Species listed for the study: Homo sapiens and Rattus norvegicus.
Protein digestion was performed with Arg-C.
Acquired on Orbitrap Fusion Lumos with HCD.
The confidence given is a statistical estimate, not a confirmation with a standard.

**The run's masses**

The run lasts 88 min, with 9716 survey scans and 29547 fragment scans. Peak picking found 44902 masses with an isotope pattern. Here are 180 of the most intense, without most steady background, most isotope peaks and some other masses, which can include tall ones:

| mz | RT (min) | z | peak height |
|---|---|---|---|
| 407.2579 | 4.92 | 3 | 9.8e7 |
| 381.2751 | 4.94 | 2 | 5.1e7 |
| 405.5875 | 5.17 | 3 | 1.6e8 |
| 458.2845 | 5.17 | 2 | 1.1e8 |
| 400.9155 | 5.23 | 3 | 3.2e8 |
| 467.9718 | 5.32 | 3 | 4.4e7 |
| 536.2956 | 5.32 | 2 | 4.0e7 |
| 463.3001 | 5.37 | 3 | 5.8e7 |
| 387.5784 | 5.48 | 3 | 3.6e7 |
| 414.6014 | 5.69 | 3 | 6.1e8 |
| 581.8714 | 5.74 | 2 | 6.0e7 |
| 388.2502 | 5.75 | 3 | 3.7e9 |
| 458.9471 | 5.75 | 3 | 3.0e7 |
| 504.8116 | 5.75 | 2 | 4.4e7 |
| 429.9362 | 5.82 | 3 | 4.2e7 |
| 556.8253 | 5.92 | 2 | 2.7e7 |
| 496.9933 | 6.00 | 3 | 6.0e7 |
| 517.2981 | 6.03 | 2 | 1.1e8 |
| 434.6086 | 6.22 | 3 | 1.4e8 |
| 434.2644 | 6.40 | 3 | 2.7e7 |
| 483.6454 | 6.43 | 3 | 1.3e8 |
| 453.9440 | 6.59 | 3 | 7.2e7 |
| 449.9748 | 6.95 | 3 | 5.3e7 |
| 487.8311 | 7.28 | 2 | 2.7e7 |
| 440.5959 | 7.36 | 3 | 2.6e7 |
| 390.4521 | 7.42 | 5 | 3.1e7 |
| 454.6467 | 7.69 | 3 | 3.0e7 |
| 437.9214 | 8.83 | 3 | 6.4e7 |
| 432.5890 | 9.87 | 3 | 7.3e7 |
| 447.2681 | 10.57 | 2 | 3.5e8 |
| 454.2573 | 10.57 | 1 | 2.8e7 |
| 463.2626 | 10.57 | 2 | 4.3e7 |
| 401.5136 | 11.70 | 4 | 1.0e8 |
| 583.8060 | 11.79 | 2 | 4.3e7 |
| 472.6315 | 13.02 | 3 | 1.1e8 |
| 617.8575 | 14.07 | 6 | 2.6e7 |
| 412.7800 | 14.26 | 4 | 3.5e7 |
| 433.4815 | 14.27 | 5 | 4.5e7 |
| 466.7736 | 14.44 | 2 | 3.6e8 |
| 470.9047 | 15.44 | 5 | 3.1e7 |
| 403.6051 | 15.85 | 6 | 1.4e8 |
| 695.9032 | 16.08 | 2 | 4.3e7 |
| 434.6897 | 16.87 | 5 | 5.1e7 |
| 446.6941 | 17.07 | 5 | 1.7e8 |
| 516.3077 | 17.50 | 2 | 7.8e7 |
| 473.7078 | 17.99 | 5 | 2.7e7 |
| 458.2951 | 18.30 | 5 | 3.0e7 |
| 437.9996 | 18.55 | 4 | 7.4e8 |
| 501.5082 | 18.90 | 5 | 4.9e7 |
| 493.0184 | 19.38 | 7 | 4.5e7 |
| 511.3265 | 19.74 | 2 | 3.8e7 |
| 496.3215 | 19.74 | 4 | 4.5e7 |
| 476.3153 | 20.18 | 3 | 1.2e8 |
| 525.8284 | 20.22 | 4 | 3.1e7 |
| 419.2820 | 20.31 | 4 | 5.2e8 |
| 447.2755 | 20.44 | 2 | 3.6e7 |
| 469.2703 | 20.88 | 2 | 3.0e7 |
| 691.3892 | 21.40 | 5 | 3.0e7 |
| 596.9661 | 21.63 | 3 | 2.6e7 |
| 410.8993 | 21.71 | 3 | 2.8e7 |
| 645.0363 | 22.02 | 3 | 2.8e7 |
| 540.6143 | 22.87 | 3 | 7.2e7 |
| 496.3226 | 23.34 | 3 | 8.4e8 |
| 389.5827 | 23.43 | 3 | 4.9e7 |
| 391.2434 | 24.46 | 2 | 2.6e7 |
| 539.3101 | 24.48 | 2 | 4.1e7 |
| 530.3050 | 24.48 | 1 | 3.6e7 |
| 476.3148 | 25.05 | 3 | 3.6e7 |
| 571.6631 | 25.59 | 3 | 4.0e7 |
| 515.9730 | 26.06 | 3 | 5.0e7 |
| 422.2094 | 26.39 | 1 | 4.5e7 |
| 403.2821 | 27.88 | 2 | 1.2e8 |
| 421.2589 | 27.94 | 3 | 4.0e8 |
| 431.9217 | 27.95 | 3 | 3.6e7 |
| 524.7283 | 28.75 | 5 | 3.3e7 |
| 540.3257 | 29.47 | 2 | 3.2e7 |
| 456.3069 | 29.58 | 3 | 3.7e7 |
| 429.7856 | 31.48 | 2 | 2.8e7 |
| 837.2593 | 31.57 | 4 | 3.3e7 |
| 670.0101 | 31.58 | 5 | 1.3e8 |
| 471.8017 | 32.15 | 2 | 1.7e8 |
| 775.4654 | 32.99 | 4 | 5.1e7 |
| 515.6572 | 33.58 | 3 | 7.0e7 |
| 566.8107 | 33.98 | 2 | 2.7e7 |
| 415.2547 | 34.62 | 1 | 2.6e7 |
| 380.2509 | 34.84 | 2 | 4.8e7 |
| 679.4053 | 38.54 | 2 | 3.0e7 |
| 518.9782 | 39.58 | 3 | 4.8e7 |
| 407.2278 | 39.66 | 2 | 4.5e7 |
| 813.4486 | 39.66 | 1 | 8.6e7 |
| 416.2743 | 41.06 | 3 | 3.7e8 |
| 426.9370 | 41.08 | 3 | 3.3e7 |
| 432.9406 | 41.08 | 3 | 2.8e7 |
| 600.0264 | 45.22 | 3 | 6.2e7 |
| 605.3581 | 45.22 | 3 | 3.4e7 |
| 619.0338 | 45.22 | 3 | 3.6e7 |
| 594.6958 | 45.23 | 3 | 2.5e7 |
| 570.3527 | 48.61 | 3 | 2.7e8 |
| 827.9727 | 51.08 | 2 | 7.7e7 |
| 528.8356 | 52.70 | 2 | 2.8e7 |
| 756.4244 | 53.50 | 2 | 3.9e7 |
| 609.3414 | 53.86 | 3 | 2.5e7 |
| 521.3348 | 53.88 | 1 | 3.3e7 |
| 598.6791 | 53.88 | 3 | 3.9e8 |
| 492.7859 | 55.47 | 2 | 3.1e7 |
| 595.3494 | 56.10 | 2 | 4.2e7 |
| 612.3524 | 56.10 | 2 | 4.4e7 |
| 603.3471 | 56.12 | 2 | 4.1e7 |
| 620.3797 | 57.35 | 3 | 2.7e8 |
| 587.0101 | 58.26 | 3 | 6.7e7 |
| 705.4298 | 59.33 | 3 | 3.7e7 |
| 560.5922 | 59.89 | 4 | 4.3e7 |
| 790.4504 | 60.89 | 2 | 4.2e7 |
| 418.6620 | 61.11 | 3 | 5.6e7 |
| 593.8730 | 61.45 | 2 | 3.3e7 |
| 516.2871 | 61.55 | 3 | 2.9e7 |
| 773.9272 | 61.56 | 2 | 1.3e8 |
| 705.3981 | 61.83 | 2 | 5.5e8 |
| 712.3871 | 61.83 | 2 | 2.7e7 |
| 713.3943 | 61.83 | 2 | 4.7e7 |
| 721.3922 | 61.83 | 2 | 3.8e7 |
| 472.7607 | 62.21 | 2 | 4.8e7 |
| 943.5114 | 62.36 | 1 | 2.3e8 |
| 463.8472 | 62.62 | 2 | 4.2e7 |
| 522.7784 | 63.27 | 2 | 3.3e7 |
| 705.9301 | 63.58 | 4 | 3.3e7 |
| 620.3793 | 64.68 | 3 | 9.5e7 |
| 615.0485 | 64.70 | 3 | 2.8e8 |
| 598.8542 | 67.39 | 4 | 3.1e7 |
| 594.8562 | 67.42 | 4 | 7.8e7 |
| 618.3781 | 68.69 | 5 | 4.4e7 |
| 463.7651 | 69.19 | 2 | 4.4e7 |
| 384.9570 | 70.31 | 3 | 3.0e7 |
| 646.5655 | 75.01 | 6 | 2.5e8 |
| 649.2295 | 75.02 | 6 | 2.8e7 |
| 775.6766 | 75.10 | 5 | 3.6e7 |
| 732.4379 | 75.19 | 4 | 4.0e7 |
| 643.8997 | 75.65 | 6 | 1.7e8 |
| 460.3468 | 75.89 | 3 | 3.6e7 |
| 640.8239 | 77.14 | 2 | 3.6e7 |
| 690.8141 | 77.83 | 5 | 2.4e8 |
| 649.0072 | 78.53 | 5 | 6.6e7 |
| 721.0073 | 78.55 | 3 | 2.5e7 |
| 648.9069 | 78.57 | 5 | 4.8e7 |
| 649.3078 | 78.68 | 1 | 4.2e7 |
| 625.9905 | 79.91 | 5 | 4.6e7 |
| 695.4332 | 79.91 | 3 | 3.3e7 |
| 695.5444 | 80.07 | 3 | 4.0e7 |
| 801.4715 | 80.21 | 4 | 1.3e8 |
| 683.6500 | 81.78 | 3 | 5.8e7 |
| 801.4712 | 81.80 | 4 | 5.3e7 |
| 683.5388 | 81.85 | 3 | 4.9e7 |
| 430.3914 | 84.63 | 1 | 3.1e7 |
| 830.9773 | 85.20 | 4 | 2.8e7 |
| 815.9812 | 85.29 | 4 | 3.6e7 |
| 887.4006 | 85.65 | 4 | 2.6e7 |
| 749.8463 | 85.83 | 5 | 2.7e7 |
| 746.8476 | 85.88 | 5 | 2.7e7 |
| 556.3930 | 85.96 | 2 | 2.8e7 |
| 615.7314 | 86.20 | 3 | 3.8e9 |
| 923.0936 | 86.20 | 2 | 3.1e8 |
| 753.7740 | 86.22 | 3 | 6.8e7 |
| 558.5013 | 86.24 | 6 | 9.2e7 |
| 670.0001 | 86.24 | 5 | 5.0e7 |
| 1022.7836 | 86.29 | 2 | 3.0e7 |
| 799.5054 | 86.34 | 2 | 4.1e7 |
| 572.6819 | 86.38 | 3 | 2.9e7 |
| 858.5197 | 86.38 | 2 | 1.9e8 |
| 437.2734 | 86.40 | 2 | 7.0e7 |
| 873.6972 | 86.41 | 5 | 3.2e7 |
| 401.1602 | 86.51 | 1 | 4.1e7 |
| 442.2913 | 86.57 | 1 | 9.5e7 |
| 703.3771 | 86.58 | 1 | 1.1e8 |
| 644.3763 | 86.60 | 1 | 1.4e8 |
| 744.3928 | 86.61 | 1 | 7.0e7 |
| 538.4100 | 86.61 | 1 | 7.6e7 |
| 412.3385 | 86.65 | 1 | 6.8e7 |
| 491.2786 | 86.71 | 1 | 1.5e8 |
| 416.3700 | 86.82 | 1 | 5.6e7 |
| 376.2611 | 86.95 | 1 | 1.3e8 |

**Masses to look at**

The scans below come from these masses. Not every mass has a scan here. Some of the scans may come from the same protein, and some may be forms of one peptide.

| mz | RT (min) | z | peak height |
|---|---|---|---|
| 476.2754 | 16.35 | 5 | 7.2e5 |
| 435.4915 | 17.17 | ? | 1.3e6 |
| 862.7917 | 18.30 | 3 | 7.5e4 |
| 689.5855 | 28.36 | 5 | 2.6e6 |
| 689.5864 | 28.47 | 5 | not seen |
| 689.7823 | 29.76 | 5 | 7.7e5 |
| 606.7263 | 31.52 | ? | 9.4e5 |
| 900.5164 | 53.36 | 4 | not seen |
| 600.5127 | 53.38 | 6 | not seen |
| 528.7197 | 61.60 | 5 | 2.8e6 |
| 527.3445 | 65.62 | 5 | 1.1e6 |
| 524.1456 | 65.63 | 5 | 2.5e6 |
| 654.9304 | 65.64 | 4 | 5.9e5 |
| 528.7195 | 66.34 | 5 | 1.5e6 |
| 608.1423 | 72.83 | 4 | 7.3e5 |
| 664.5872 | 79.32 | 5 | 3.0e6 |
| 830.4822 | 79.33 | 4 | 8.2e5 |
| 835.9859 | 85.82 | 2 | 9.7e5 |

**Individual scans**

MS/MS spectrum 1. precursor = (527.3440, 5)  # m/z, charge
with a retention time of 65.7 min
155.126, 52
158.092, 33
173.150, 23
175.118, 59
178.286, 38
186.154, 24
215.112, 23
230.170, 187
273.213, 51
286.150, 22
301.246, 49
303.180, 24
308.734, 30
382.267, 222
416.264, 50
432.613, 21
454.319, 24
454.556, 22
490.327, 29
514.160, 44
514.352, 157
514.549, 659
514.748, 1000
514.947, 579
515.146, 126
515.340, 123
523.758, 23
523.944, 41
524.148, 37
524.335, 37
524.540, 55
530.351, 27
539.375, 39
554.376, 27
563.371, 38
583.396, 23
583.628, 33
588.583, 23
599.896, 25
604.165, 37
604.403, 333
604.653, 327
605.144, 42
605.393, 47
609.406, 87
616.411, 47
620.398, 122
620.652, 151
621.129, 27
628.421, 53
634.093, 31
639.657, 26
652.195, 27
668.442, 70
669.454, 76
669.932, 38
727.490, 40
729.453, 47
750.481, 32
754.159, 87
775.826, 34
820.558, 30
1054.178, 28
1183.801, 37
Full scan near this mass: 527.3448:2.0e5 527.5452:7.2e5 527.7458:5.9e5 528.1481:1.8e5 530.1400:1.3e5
ID: [TMT6plex]-GK[TMT6plex]FM[Oxidation]K[TMT6plex]PGK[TMT6plex]VVLVLAGR 0.90
Protein: Large ribosomal subunit protein eL27 (RPL27, P61353, Homo sapiens)
Peak assignments: 514.75 precursor-CH4SO 5+ iso1 | 514.55 precursor-CH4SO 5+ | 514.95 precursor-CH4SO 5+ iso2 | 230.17 whole tag | 515.15 precursor-CH4SO 5+ iso3 | 515.34 y5 | 669.45 y11 2+ | 175.12 y1 | 628.42 y6 | 416.26 y4 | 523.94 precursor-NH3 5+ | 727.49 y7 | 524.15 precursor-NH3 5+ iso1 | 1183.80 y9 | 158.09 y1-NH3 | 303.18 y3 | 215.11 y2-NH3 | 286.15 y3-NH3 | 432.61 b5 3+

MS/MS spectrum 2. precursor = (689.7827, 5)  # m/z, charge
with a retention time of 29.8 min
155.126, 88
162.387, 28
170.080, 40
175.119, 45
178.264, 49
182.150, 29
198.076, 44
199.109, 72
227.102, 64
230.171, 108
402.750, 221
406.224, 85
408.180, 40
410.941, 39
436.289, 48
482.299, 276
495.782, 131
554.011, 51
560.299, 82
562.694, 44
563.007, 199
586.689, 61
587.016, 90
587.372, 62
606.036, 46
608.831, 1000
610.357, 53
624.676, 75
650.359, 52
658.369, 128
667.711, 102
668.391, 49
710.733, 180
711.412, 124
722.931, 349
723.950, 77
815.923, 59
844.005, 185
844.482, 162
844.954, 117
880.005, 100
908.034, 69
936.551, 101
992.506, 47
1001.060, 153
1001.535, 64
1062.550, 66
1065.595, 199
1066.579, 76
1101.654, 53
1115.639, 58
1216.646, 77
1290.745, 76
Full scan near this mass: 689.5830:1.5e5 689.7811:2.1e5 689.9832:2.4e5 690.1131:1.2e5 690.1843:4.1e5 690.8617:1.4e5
ID: [TMT6plex]-K[TMT6plex]K[TMT6plex]GQEADLEAGGEEVPEAN[Deamidated]GSAGK[TMT6plex]R 0.90
Protein: Cell growth-regulating nucleolar protein (LYAR, Q9NX58, Homo sapiens)
Peak assignments: 608.83 y10 2+ | 722.93 b7 2+ | 482.30 b7 3+ | 402.75 y6 2+ | 563.01 b9 3+ | 1065.60 b14 2+ | 844.01 b9 2+ | 710.73 b14 3+ | 1001.06 b13 2+ | 495.78 y8 2+ | 658.37 y11 2+ | 230.17 whole tag | 667.71 b13 3+ | 936.55 b12 2+ | 406.22 y10 3+ | 560.30 y9 2+ | 1216.65 y10 | 199.11 int. PE-CO | 908.03 b11 2+ | 227.10 int. PE | 586.69 b10 3+ | 815.92 y14 2+ | 992.51 y18-NH3 2+ | 175.12 y1

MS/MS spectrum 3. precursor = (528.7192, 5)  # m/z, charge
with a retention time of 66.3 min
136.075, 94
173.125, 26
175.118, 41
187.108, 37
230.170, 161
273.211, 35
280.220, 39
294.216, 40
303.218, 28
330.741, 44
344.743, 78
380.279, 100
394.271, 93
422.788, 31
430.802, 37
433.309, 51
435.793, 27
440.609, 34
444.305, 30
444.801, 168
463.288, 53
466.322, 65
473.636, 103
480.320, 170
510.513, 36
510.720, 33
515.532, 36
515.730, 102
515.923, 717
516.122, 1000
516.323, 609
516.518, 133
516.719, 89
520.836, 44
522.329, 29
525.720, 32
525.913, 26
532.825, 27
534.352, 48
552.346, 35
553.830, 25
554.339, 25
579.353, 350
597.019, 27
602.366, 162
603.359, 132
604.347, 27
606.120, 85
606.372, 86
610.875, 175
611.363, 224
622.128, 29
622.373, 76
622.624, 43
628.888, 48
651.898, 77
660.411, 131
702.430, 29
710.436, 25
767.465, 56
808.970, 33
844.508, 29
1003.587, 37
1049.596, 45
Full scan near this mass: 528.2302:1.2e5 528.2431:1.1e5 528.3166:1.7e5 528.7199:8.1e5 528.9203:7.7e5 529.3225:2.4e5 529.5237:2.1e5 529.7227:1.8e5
ID: [TMT6plex]-K[TMT6plex]TVTAM[Oxidation]DVVYALK[TMT6plex]RQGR 0.99
Protein: Histone H4 (H4C1, P62805, Homo sapiens)
Peak assignments: 516.12 precursor-CH4SO 5+ iso1 | 515.92 precursor-CH4SO 5+ | 516.32 precursor-CH4SO 5+ iso2 | 610.88 y8 2+ | 480.32 b5 2+ | 444.80 b4 2+ | 602.37 y8-NH3 2+ | 230.17 whole tag | 660.41 y9 2+ | 473.64 y10 3+ | 136.08 immonium Y | 394.27 b3 2+ | 344.74 b2 2+ | 651.90 y9-NH3 2+ | 767.47 y11 2+ | 520.84 y7-NH3 2+ | 175.12 y1 | 294.22 b1 2+ | 440.61 y9 3+ | 435.79 b4-H2O 2+ | 553.83 b6 2+

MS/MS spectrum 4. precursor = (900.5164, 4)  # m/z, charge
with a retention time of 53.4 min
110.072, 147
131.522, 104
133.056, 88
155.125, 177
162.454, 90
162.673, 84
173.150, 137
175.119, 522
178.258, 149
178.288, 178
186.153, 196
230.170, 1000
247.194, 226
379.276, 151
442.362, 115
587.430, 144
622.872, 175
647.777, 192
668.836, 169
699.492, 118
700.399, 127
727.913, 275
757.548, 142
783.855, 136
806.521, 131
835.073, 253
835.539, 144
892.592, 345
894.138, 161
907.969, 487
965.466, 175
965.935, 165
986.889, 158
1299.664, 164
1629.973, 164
ID: [TMT6plex]-K[TMT6plex]AVIVK[TMT6plex]NIDDGTSDRPYSHALVAGIDR selected as M+1 0.60 / another sequence or form 0.40
Protein: Large ribosomal subunit protein eL27 (RPL27, P61353, Homo sapiens), if the peptide is right
Peak assignments: 230.17 whole tag | 175.12 y1 | 907.97 y17 2+ | 727.91 y13 2+ | 835.07 b9 2+ | 965.47 y18 2+ | 379.28 b3 2+ | 110.07 immonium H | 587.43 b1 | 757.55 b3

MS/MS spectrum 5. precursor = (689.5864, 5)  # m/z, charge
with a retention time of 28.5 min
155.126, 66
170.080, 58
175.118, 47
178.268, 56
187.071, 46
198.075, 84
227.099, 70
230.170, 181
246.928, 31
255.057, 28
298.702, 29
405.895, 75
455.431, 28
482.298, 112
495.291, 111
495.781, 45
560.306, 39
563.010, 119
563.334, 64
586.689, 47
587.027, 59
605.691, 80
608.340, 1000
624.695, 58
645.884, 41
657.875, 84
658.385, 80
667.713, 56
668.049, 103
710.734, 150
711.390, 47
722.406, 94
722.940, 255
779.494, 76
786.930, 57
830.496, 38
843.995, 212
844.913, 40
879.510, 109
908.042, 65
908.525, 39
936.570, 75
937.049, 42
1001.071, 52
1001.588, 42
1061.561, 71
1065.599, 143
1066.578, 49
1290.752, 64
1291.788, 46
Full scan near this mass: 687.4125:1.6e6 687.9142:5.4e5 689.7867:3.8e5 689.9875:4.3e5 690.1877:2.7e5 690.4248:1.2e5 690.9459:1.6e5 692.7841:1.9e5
Compared with scan 2, this peptide measures about 0.98 Da lighter. Shared peaks include scan 2's b9 3+, b10 3+, b11 2+, b13 2+, b13 3+, b14 2+, b14 3+ and y1. Moved by the same mass, divided by the ion's charge: that scan's y8 2+ to 495.29, y10 2+ to 608.34, y10 3+ to 405.90, y11 2+ to 657.88.
ID: [TMT6plex]-K[TMT6plex]K[TMT6plex]GQEADLEAGGEEVPEANGSAGK[TMT6plex]R 0.90
Protein: Cell growth-regulating nucleolar protein (LYAR, Q9NX58, Homo sapiens)
Peak assignments: 608.34 y10 2+ | 722.94 b7 2+ | 844.00 b9 2+ | 230.17 whole tag | 710.73 b14 3+ | 1065.60 b14 2+ | 563.01 b9 3+ | 482.30 b7 3+ | 495.29 y8 2+ | 879.51 b10 2+ | 668.05 b13 3+ iso1 | 722.41 y12 2+ | 657.88 y11 2+ | 605.69 b11 3+ | 779.49 b8 2+ | 405.90 y10 3+ | 908.04 b11 2+ | 587.03 b10 3+ iso1 | 624.70 b12 3+ | 786.93 y13 2+ | 667.71 b13 3+ | 1001.07 b13 2+ | 586.69 b10 3+ | 175.12 y1 | 187.07 int. AD

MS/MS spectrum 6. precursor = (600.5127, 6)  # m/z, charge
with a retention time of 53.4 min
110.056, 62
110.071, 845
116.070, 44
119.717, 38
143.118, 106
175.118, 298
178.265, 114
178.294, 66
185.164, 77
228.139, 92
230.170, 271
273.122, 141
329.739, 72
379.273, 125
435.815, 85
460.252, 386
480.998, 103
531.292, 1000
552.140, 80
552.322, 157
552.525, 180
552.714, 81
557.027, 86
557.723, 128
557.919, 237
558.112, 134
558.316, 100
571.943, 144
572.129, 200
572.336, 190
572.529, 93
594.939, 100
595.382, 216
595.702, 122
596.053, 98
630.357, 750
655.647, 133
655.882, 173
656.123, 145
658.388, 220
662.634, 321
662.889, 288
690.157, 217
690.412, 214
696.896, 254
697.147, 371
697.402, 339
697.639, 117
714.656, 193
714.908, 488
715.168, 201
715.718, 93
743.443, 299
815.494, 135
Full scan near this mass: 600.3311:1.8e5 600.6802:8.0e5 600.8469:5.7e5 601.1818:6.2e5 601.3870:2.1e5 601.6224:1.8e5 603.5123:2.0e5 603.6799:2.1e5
ID: [TMT6plex]-K[TMT6plex]AVIVK[TMT6plex]NIDDGTSDRPYSHALVAGIDR 0.90
Protein: Large ribosomal subunit protein eL27 (RPL27, P61353, Homo sapiens)
Peak assignments: 531.29 y5 | 110.07 immonium H | 630.36 y6 | 460.25 y4 | 743.44 y7 | 175.12 y1 | 230.17 whole tag | 595.38 b10 3+ | 273.12 y2-NH3 | 379.27 b3 2+ | 481.00 b7 3+ | 435.82 b4 2+ | 329.74 b2 2+

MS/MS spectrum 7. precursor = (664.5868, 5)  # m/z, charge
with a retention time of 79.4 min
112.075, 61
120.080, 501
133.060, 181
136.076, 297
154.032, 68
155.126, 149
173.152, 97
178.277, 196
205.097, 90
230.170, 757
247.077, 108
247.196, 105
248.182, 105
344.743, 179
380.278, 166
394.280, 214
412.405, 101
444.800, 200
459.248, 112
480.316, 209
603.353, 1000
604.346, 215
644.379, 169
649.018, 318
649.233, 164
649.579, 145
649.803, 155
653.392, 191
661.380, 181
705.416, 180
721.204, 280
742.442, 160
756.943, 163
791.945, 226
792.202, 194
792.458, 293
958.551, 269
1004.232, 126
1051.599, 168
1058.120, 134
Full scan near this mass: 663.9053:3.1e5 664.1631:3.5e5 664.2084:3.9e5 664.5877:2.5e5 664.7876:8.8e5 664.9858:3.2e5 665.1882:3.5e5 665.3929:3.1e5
Against scan 3, this peptide measures about 679.34 Da heavier. The peaks in common include that scan's b2 2+, b3 2+, b4 2+ and b5 2+.
ID: [TMT6plex]-K[TMT6plex]TVTAMDVVYALK[TMT6plex]RQGRTLYGFGG 0.90
Protein: Histone H4 (H4C1, P62805, Homo sapiens)
Peak assignments: 603.35 b7 2+ | 230.17 whole tag | 120.08 immonium F | 136.08 immonium Y | 958.55 y15 2+ | 394.28 b3 2+ | 480.32 b5 2+ | 444.80 b4 2+ | 133.06 y2 | 705.42 y17 3+ | 344.74 b2 2+ | 644.38 b8-NH3 2+

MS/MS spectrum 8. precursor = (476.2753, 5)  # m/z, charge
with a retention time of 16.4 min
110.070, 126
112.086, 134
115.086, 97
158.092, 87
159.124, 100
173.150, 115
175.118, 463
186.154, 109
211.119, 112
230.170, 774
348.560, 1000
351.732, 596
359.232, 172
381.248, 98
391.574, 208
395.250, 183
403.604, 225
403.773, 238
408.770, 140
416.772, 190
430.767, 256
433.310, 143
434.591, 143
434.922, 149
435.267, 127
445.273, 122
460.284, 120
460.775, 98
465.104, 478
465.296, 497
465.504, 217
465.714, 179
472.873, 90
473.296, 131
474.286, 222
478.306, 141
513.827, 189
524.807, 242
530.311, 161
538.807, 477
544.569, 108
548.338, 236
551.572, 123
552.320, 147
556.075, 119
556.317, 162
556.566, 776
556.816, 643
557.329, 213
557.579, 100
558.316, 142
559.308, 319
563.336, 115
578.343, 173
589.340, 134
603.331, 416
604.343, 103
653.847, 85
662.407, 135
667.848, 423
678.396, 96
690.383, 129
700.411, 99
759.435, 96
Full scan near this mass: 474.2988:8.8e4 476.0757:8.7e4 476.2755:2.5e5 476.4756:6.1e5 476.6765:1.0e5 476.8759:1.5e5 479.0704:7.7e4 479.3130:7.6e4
ID: [TMT6plex]-K[TMT6plex]DSASEEEARVGAGK[TMT6plex]R 0.99
Protein: Cell growth-regulating nucleolar protein (LYAR, Q9NX58, Homo sapiens)
Peak assignments: 348.56 y8 3+ | 230.17 whole tag | 351.73 b2 2+ | 538.81 b6 2+ | 175.12 y1 | 667.85 b8 2+ | 603.33 b7 2+ | 559.31 y14 3+ | 430.77 b4 2+ | 474.29 b5 2+ | 391.57 y9 3+ | 513.83 y8-NH3 2+ | 395.25 b3 2+ | 578.34 y9-NH3 2+ | 359.23 y5 2+ | 434.92 y10 3+ iso1 | 434.59 y10 3+ | 478.31 y7-NH3 2+ | 408.77 y6 2+ | 112.09 immonium R-NH3 | 472.87 precursor-NH3 5+ | 158.09 y1-NH3

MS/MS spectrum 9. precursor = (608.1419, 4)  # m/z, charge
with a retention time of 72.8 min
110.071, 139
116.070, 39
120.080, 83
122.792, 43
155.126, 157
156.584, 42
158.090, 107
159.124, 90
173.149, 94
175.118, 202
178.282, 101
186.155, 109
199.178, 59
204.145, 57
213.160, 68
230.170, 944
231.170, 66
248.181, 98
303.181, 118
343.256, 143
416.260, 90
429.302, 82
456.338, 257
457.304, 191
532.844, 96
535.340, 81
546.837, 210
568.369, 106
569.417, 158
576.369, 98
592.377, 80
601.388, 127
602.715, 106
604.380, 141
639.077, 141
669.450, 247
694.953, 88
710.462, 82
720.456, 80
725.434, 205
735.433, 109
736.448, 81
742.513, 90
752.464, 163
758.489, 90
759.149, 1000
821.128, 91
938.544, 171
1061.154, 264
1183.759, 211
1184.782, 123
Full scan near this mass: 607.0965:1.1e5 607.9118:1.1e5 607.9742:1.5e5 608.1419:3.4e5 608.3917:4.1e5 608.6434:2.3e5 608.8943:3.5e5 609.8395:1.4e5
Against scan 1, this peptide measures about 203.15 Da lighter. Shared peaks include that scan's y1, y3, y4 and y11 2+.
ID: [Acetyl]-GK[TMT6plex]FMK[TMT6plex]PGK[TMT6plex]VVLVLAGR 0.99
Protein: Large ribosomal subunit protein eL27 (RPL27, P61353, Homo sapiens)
Peak assignments: 230.17 whole tag | 669.45 y11 2+ | 546.84 b5 2+ | 175.12 y1 | 457.30 b2 | 639.08 b11 3+ | 604.38 b3 | 601.39 b10 3+ | 303.18 y3 | 158.09 y1-NH3 | 568.37 b9 3+ | 576.37 a3 | 416.26 y4 | 120.08 immonium F | 710.46 y7-NH3 | 429.30 a2 | 535.34 b8 3+

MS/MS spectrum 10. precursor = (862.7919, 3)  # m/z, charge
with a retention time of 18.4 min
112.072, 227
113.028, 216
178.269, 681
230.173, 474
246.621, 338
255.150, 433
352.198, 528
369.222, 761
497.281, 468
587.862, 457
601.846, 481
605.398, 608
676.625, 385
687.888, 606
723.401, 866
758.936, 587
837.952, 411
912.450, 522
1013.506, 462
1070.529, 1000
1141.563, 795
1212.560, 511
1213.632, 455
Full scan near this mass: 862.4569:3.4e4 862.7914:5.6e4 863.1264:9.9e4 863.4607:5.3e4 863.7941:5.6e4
ID: [TMT6plex]-GEK[TMT6plex]EAAGTTAAAGTGGATEQPPR 0.90
Protein: U4/U6.U5 tri-snRNP-associated protein 1 (SART1, O43290, Homo sapiens)
Peak assignments: 1070.53 y11 | 723.40 b11 2+ | 1141.56 y12 | 369.22 y3 | 687.89 b10 2+ | 758.94 b12 2+ | 352.20 y3-NH3 | 912.45 y9 | 601.85 b8 2+ | 230.17 whole tag | 497.28 y4 | 1013.51 y10 | 255.15 y2-NH3 | 837.95 b14 2+

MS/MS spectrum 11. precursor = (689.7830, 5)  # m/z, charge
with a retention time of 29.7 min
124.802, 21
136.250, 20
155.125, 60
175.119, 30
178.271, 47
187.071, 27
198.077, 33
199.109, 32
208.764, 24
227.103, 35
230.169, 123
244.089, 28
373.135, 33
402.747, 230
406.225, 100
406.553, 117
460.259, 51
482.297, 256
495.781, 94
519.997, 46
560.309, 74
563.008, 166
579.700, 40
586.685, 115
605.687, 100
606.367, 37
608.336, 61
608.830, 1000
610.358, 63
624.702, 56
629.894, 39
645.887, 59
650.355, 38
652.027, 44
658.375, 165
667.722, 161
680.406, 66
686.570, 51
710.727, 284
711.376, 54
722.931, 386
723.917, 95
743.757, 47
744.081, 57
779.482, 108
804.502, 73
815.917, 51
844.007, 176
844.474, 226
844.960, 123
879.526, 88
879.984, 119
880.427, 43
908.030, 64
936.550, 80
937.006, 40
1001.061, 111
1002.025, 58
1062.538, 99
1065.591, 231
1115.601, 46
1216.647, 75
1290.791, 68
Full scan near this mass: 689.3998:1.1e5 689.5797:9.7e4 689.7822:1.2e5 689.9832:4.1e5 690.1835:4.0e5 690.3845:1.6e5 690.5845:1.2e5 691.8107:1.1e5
Same precursor as scan 2 and at about the same time. Shared peaks include that scan's y6 2+, y8 2+, y9 2+, y10, y10 2+, y10 3+, y11 2+ and y14 2+.
ID: [TMT6plex]-K[TMT6plex]K[TMT6plex]GQEADLEAGGEEVPEAN[Deamidated]GSAGK[TMT6plex]R 0.98
Protein: Cell growth-regulating nucleolar protein (LYAR, Q9NX58, Homo sapiens)
Peak assignments: 608.83 y10 2+ | 722.93 b7 2+ | 710.73 b14 3+ | 482.30 b7 3+ | 1065.59 b14 2+ | 402.75 y6 2+ | 844.01 b9 2+ | 563.01 b9 3+ | 658.38 y11 2+ | 667.72 b13 3+ | 586.69 b10 3+ | 1001.06 b13 2+ | 779.48 b8 2+ | 406.23 y10 3+ | 605.69 b11 3+ | 495.78 y8 2+ | 879.53 b10 2+ | 936.55 b12 2+ | 1216.65 y10 | 560.31 y9 2+ | 804.50 y6 | 908.03 b11 2+ | 624.70 b12 3+ | 460.26 y7 2+ | 815.92 y14 2+ | 743.76 b15 3+ | 520.00 b8 3+ | 227.10 int. PE | 373.14 int. GGEE | 199.11 int. PE-CO | 175.12 y1 | 187.07 int. AD

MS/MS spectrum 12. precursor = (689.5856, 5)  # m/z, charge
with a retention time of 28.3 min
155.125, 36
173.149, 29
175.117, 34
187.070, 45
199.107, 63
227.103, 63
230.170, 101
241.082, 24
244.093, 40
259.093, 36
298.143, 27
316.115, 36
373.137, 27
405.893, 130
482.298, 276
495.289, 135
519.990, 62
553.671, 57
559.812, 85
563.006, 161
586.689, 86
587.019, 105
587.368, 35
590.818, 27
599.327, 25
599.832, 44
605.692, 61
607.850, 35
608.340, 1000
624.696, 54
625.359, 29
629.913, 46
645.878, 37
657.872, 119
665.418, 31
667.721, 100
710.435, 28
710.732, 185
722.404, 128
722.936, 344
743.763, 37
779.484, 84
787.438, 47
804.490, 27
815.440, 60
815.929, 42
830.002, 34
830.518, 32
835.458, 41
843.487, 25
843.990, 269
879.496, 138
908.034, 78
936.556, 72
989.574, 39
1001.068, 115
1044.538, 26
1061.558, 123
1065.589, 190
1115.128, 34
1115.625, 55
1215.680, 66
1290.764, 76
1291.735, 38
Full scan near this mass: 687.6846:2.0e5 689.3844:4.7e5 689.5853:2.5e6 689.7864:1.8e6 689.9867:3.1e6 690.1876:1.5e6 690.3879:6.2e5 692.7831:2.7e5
Same precursor as scan 5 and at about the same time. Shared peaks include scan 5's b14 2+, b14 3+, y1, y8 2+, y10 2+, y10 3+, y11 2+ and y12 2+.
ID: [TMT6plex]-K[TMT6plex]K[TMT6plex]GQEADLEAGGEEVPEANGSAGK[TMT6plex]R 0.99
Protein: Cell growth-regulating nucleolar protein (LYAR, Q9NX58, Homo sapiens)
Peak assignments: 608.34 y10 2+ | 722.94 b7 2+ | 482.30 b7 3+ | 843.99 b9 2+ | 1065.59 b14 2+ | 710.73 b14 3+ | 563.01 b9 3+ | 495.29 y8 2+ | 405.89 y10 3+ | 722.40 y12 2+ | 657.87 y11 2+ | 1001.07 b13 2+ | 587.02 b10 3+ iso1 | 230.17 whole tag | 667.72 b13 3+ | 586.69 b10 3+ | 559.81 y9 2+ | 779.48 b8 2+ | 908.03 b11 2+ | 936.56 b12 2+ | 1215.68 y10 | 199.11 int. PE-CO | 227.10 int. PE | 519.99 b8 3+ | 605.69 b11 3+ | 1115.63 b15 2+ iso1 | 624.70 b12 3+ | 629.91 b5 2+ | 187.07 int. AD | 599.83 y10-NH3 2+ | 244.09 int. GGE | 989.57 y8 | 743.76 b15 3+ | 316.12 int. EAD | 259.09 int. EE | 1115.13 b15 2+ | 175.12 y1 | 665.42 b6 2+ | 373.14 int. GGEE | 804.49 y6 | 298.14 int. PEA | 599.33 y10-H2O 2+ | 241.08 int. EE-H2O

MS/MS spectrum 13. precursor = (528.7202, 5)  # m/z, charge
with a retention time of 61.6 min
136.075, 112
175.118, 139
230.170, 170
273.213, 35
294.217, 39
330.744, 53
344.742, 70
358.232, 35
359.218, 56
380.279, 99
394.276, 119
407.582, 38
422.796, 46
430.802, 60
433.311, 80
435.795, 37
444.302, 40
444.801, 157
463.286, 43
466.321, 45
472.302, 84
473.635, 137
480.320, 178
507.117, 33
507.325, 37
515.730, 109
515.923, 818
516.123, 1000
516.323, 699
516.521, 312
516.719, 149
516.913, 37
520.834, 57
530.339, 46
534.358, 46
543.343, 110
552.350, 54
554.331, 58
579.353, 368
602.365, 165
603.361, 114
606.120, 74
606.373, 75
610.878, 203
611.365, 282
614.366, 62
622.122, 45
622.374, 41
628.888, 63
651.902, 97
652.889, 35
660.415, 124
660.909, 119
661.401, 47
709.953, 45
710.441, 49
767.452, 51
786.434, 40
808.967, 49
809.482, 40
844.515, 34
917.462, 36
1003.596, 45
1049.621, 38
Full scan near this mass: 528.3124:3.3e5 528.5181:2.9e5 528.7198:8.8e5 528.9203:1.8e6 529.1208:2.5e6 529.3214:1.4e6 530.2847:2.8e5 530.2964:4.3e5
The same precursor as scan 3, but 5 min earlier. Recurring here: scan 3's b3 2+, b4 2+, b5 2+, y1, y8 2+, y9 2+, y10 3+ and y11 2+.
ID: [TMT6plex]-K[TMT6plex]TVTAM[Oxidation]DVVYALK[TMT6plex]RQGR 0.99
Protein: Histone H4 (H4C1, P62805, Homo sapiens)
Peak assignments: 516.12 precursor-CH4SO 5+ iso1 | 515.92 precursor-CH4SO 5+ | 516.32 precursor-CH4SO 5+ iso2 | 516.52 precursor-CH4SO 5+ iso3 | 610.88 y8 2+ | 480.32 b5 2+ | 230.17 whole tag | 602.37 y8-NH3 2+ | 444.80 b4 2+ | 175.12 y1 | 473.64 y10 3+ | 660.42 y9 2+ | 394.28 b3 2+ | 136.08 immonium Y | 651.90 y9-NH3 2+ | 344.74 b2 2+ | 520.83 y7-NH3 2+ | 767.45 y11 2+ | 709.95 y10 2+ | 294.22 b1 2+ | 407.58 y8 3+ | 435.80 b4-H2O 2+

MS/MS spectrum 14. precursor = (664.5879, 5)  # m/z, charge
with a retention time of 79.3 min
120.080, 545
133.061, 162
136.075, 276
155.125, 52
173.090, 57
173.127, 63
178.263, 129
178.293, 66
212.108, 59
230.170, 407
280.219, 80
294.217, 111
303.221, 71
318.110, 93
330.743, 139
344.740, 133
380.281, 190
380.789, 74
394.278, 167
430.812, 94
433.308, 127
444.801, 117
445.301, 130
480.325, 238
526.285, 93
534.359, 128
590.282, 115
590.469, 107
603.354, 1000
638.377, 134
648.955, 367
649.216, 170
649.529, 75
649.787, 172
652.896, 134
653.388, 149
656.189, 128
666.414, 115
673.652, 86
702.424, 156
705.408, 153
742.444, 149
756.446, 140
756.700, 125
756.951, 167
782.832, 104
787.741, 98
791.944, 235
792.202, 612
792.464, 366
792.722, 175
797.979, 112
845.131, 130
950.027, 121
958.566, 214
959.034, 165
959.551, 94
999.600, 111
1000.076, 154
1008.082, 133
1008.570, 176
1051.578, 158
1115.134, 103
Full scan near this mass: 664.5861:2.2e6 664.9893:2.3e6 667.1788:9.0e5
The same precursor as scan 7 and at about the same time. The peaks in common include that scan's b2 2+, b3 2+, b4 2+, b5 2+, b7 2+, y2 and y17 3+.
ID: [TMT6plex]-K[TMT6plex]TVTAMDVVYALK[TMT6plex]RQGRTLYGFGG 0.90
Protein: Histone H4 (H4C1, P62805, Homo sapiens)
Peak assignments: 603.35 b7 2+ | 120.08 immonium F | 230.17 whole tag | 136.08 immonium Y | 480.33 b5 2+ | 394.28 b3 2+ | 133.06 y2 | 702.42 b9 2+ | 705.41 y17 3+ | 652.90 b8 2+ | 344.74 b2 2+ | 1008.08 y16 2+ | 445.30 b4 2+ iso1 | 950.03 y15-NH3 2+ | 444.80 b4 2+ | 294.22 b1 2+ | 1115.13 y18 2+

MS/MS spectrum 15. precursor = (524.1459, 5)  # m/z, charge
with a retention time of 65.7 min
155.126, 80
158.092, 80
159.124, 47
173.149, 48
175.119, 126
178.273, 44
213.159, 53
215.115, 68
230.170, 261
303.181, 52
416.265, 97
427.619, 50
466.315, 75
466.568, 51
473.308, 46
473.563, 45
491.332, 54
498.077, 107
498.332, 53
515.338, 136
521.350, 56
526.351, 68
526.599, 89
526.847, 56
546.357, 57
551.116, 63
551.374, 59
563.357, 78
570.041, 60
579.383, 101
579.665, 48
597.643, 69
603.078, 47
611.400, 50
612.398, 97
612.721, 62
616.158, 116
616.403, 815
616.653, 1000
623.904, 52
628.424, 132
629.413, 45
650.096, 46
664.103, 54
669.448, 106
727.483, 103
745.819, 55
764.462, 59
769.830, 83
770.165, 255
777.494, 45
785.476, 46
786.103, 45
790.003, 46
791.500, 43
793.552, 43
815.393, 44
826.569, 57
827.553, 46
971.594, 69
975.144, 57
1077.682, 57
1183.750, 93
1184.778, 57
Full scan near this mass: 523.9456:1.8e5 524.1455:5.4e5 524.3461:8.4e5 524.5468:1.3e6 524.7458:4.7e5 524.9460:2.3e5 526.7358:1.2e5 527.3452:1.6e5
Against scan 1, this peptide measures about 15.99 Da lighter. The peaks in common include that scan's y1, y3, y4, y5, y6, y7 and y11 2+.
ID: [TMT6plex]-GK[TMT6plex]FMK[TMT6plex]PGK[TMT6plex]VVLVLAGR 0.99
Protein: Large ribosomal subunit protein eL27 (RPL27, P61353, Homo sapiens)
Peak assignments: 230.17 whole tag | 515.34 y5 | 628.42 y6 | 175.12 y1 | 669.45 y11 2+ | 727.48 y7 | 612.40 y10-NH3 2+ | 416.27 y4 | 158.09 y1-NH3 | 215.12 y2-NH3 | 826.57 y8 | 1184.78 b14-NH3 2+ | 303.18 y3 | 611.40 y6-NH3 | 777.49 y15 3+

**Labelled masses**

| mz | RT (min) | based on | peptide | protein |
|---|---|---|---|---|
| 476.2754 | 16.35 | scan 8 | [TMT6plex]-K[TMT6plex]DSASEEEARVGAGK[TMT6plex]R | LYAR |
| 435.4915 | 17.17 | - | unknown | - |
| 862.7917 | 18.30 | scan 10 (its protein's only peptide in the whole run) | [TMT6plex]-GEK[TMT6plex]EAAGTTAAAGTGGATEQPPR | SART1 (rests on one peptide) |
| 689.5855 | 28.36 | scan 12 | [TMT6plex]-K[TMT6plex]K[TMT6plex]GQEADLEAGGEEVPEANGSAGK[TMT6plex]R | LYAR |
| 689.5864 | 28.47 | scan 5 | [TMT6plex]-K[TMT6plex]K[TMT6plex]GQEADLEAGGEEVPEANGSAGK[TMT6plex]R | LYAR |
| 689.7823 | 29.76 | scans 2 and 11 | [TMT6plex]-K[TMT6plex]K[TMT6plex]GQEADLEAGGEEVPEAN[Deamidated]GSAGK[TMT6plex]R | LYAR |
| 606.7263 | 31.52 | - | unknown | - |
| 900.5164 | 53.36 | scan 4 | [TMT6plex]-K[TMT6plex]AVIVK[TMT6plex]NIDDGTSDRPYSHALVAGIDR selected as M+1 (uncertain) | RPL27, if the peptide is right |
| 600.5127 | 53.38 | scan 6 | [TMT6plex]-K[TMT6plex]AVIVK[TMT6plex]NIDDGTSDRPYSHALVAGIDR | RPL27 |
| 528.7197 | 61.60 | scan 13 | [TMT6plex]-K[TMT6plex]TVTAM[Oxidation]DVVYALK[TMT6plex]RQGR | H4C1 |
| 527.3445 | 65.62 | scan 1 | [TMT6plex]-GK[TMT6plex]FM[Oxidation]K[TMT6plex]PGK[TMT6plex]VVLVLAGR | RPL27 |
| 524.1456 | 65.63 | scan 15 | [TMT6plex]-GK[TMT6plex]FMK[TMT6plex]PGK[TMT6plex]VVLVLAGR | RPL27 |
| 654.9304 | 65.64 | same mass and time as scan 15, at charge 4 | [TMT6plex]-GK[TMT6plex]FMK[TMT6plex]PGK[TMT6plex]VVLVLAGR | RPL27 |
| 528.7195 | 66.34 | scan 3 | [TMT6plex]-K[TMT6plex]TVTAM[Oxidation]DVVYALK[TMT6plex]RQGR | H4C1 |
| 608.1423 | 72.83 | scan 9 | [Acetyl]-GK[TMT6plex]FMK[TMT6plex]PGK[TMT6plex]VVLVLAGR | RPL27 |
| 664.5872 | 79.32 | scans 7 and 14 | [TMT6plex]-K[TMT6plex]TVTAMDVVYALK[TMT6plex]RQGRTLYGFGG | H4C1 |
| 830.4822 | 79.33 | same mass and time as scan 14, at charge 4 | [TMT6plex]-K[TMT6plex]TVTAMDVVYALK[TMT6plex]RQGRTLYGFGG | H4C1 |
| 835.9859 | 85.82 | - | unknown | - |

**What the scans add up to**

- Scans 1, 6, 9 and 15: 2 peptides of Large ribosomal subunit protein eL27 (RPL27, P61353, Homo sapiens). These scans cover residues 2-17 and 22-48 of its 136 residues. Scan 4 may belong here too.
- Scans 2, 5, 8, 11 and 12: 2 peptides of Cell growth-regulating nucleolar protein (LYAR, Q9NX58, Homo sapiens). These scans cover residues 224-248 and 256-271 of its 379 residues.
- Scans 3, 7, 13 and 14: 2 peptides of Histone H4 (H4C1, P62805, Homo sapiens). These scans cover residues 80-103 of its 103 residues.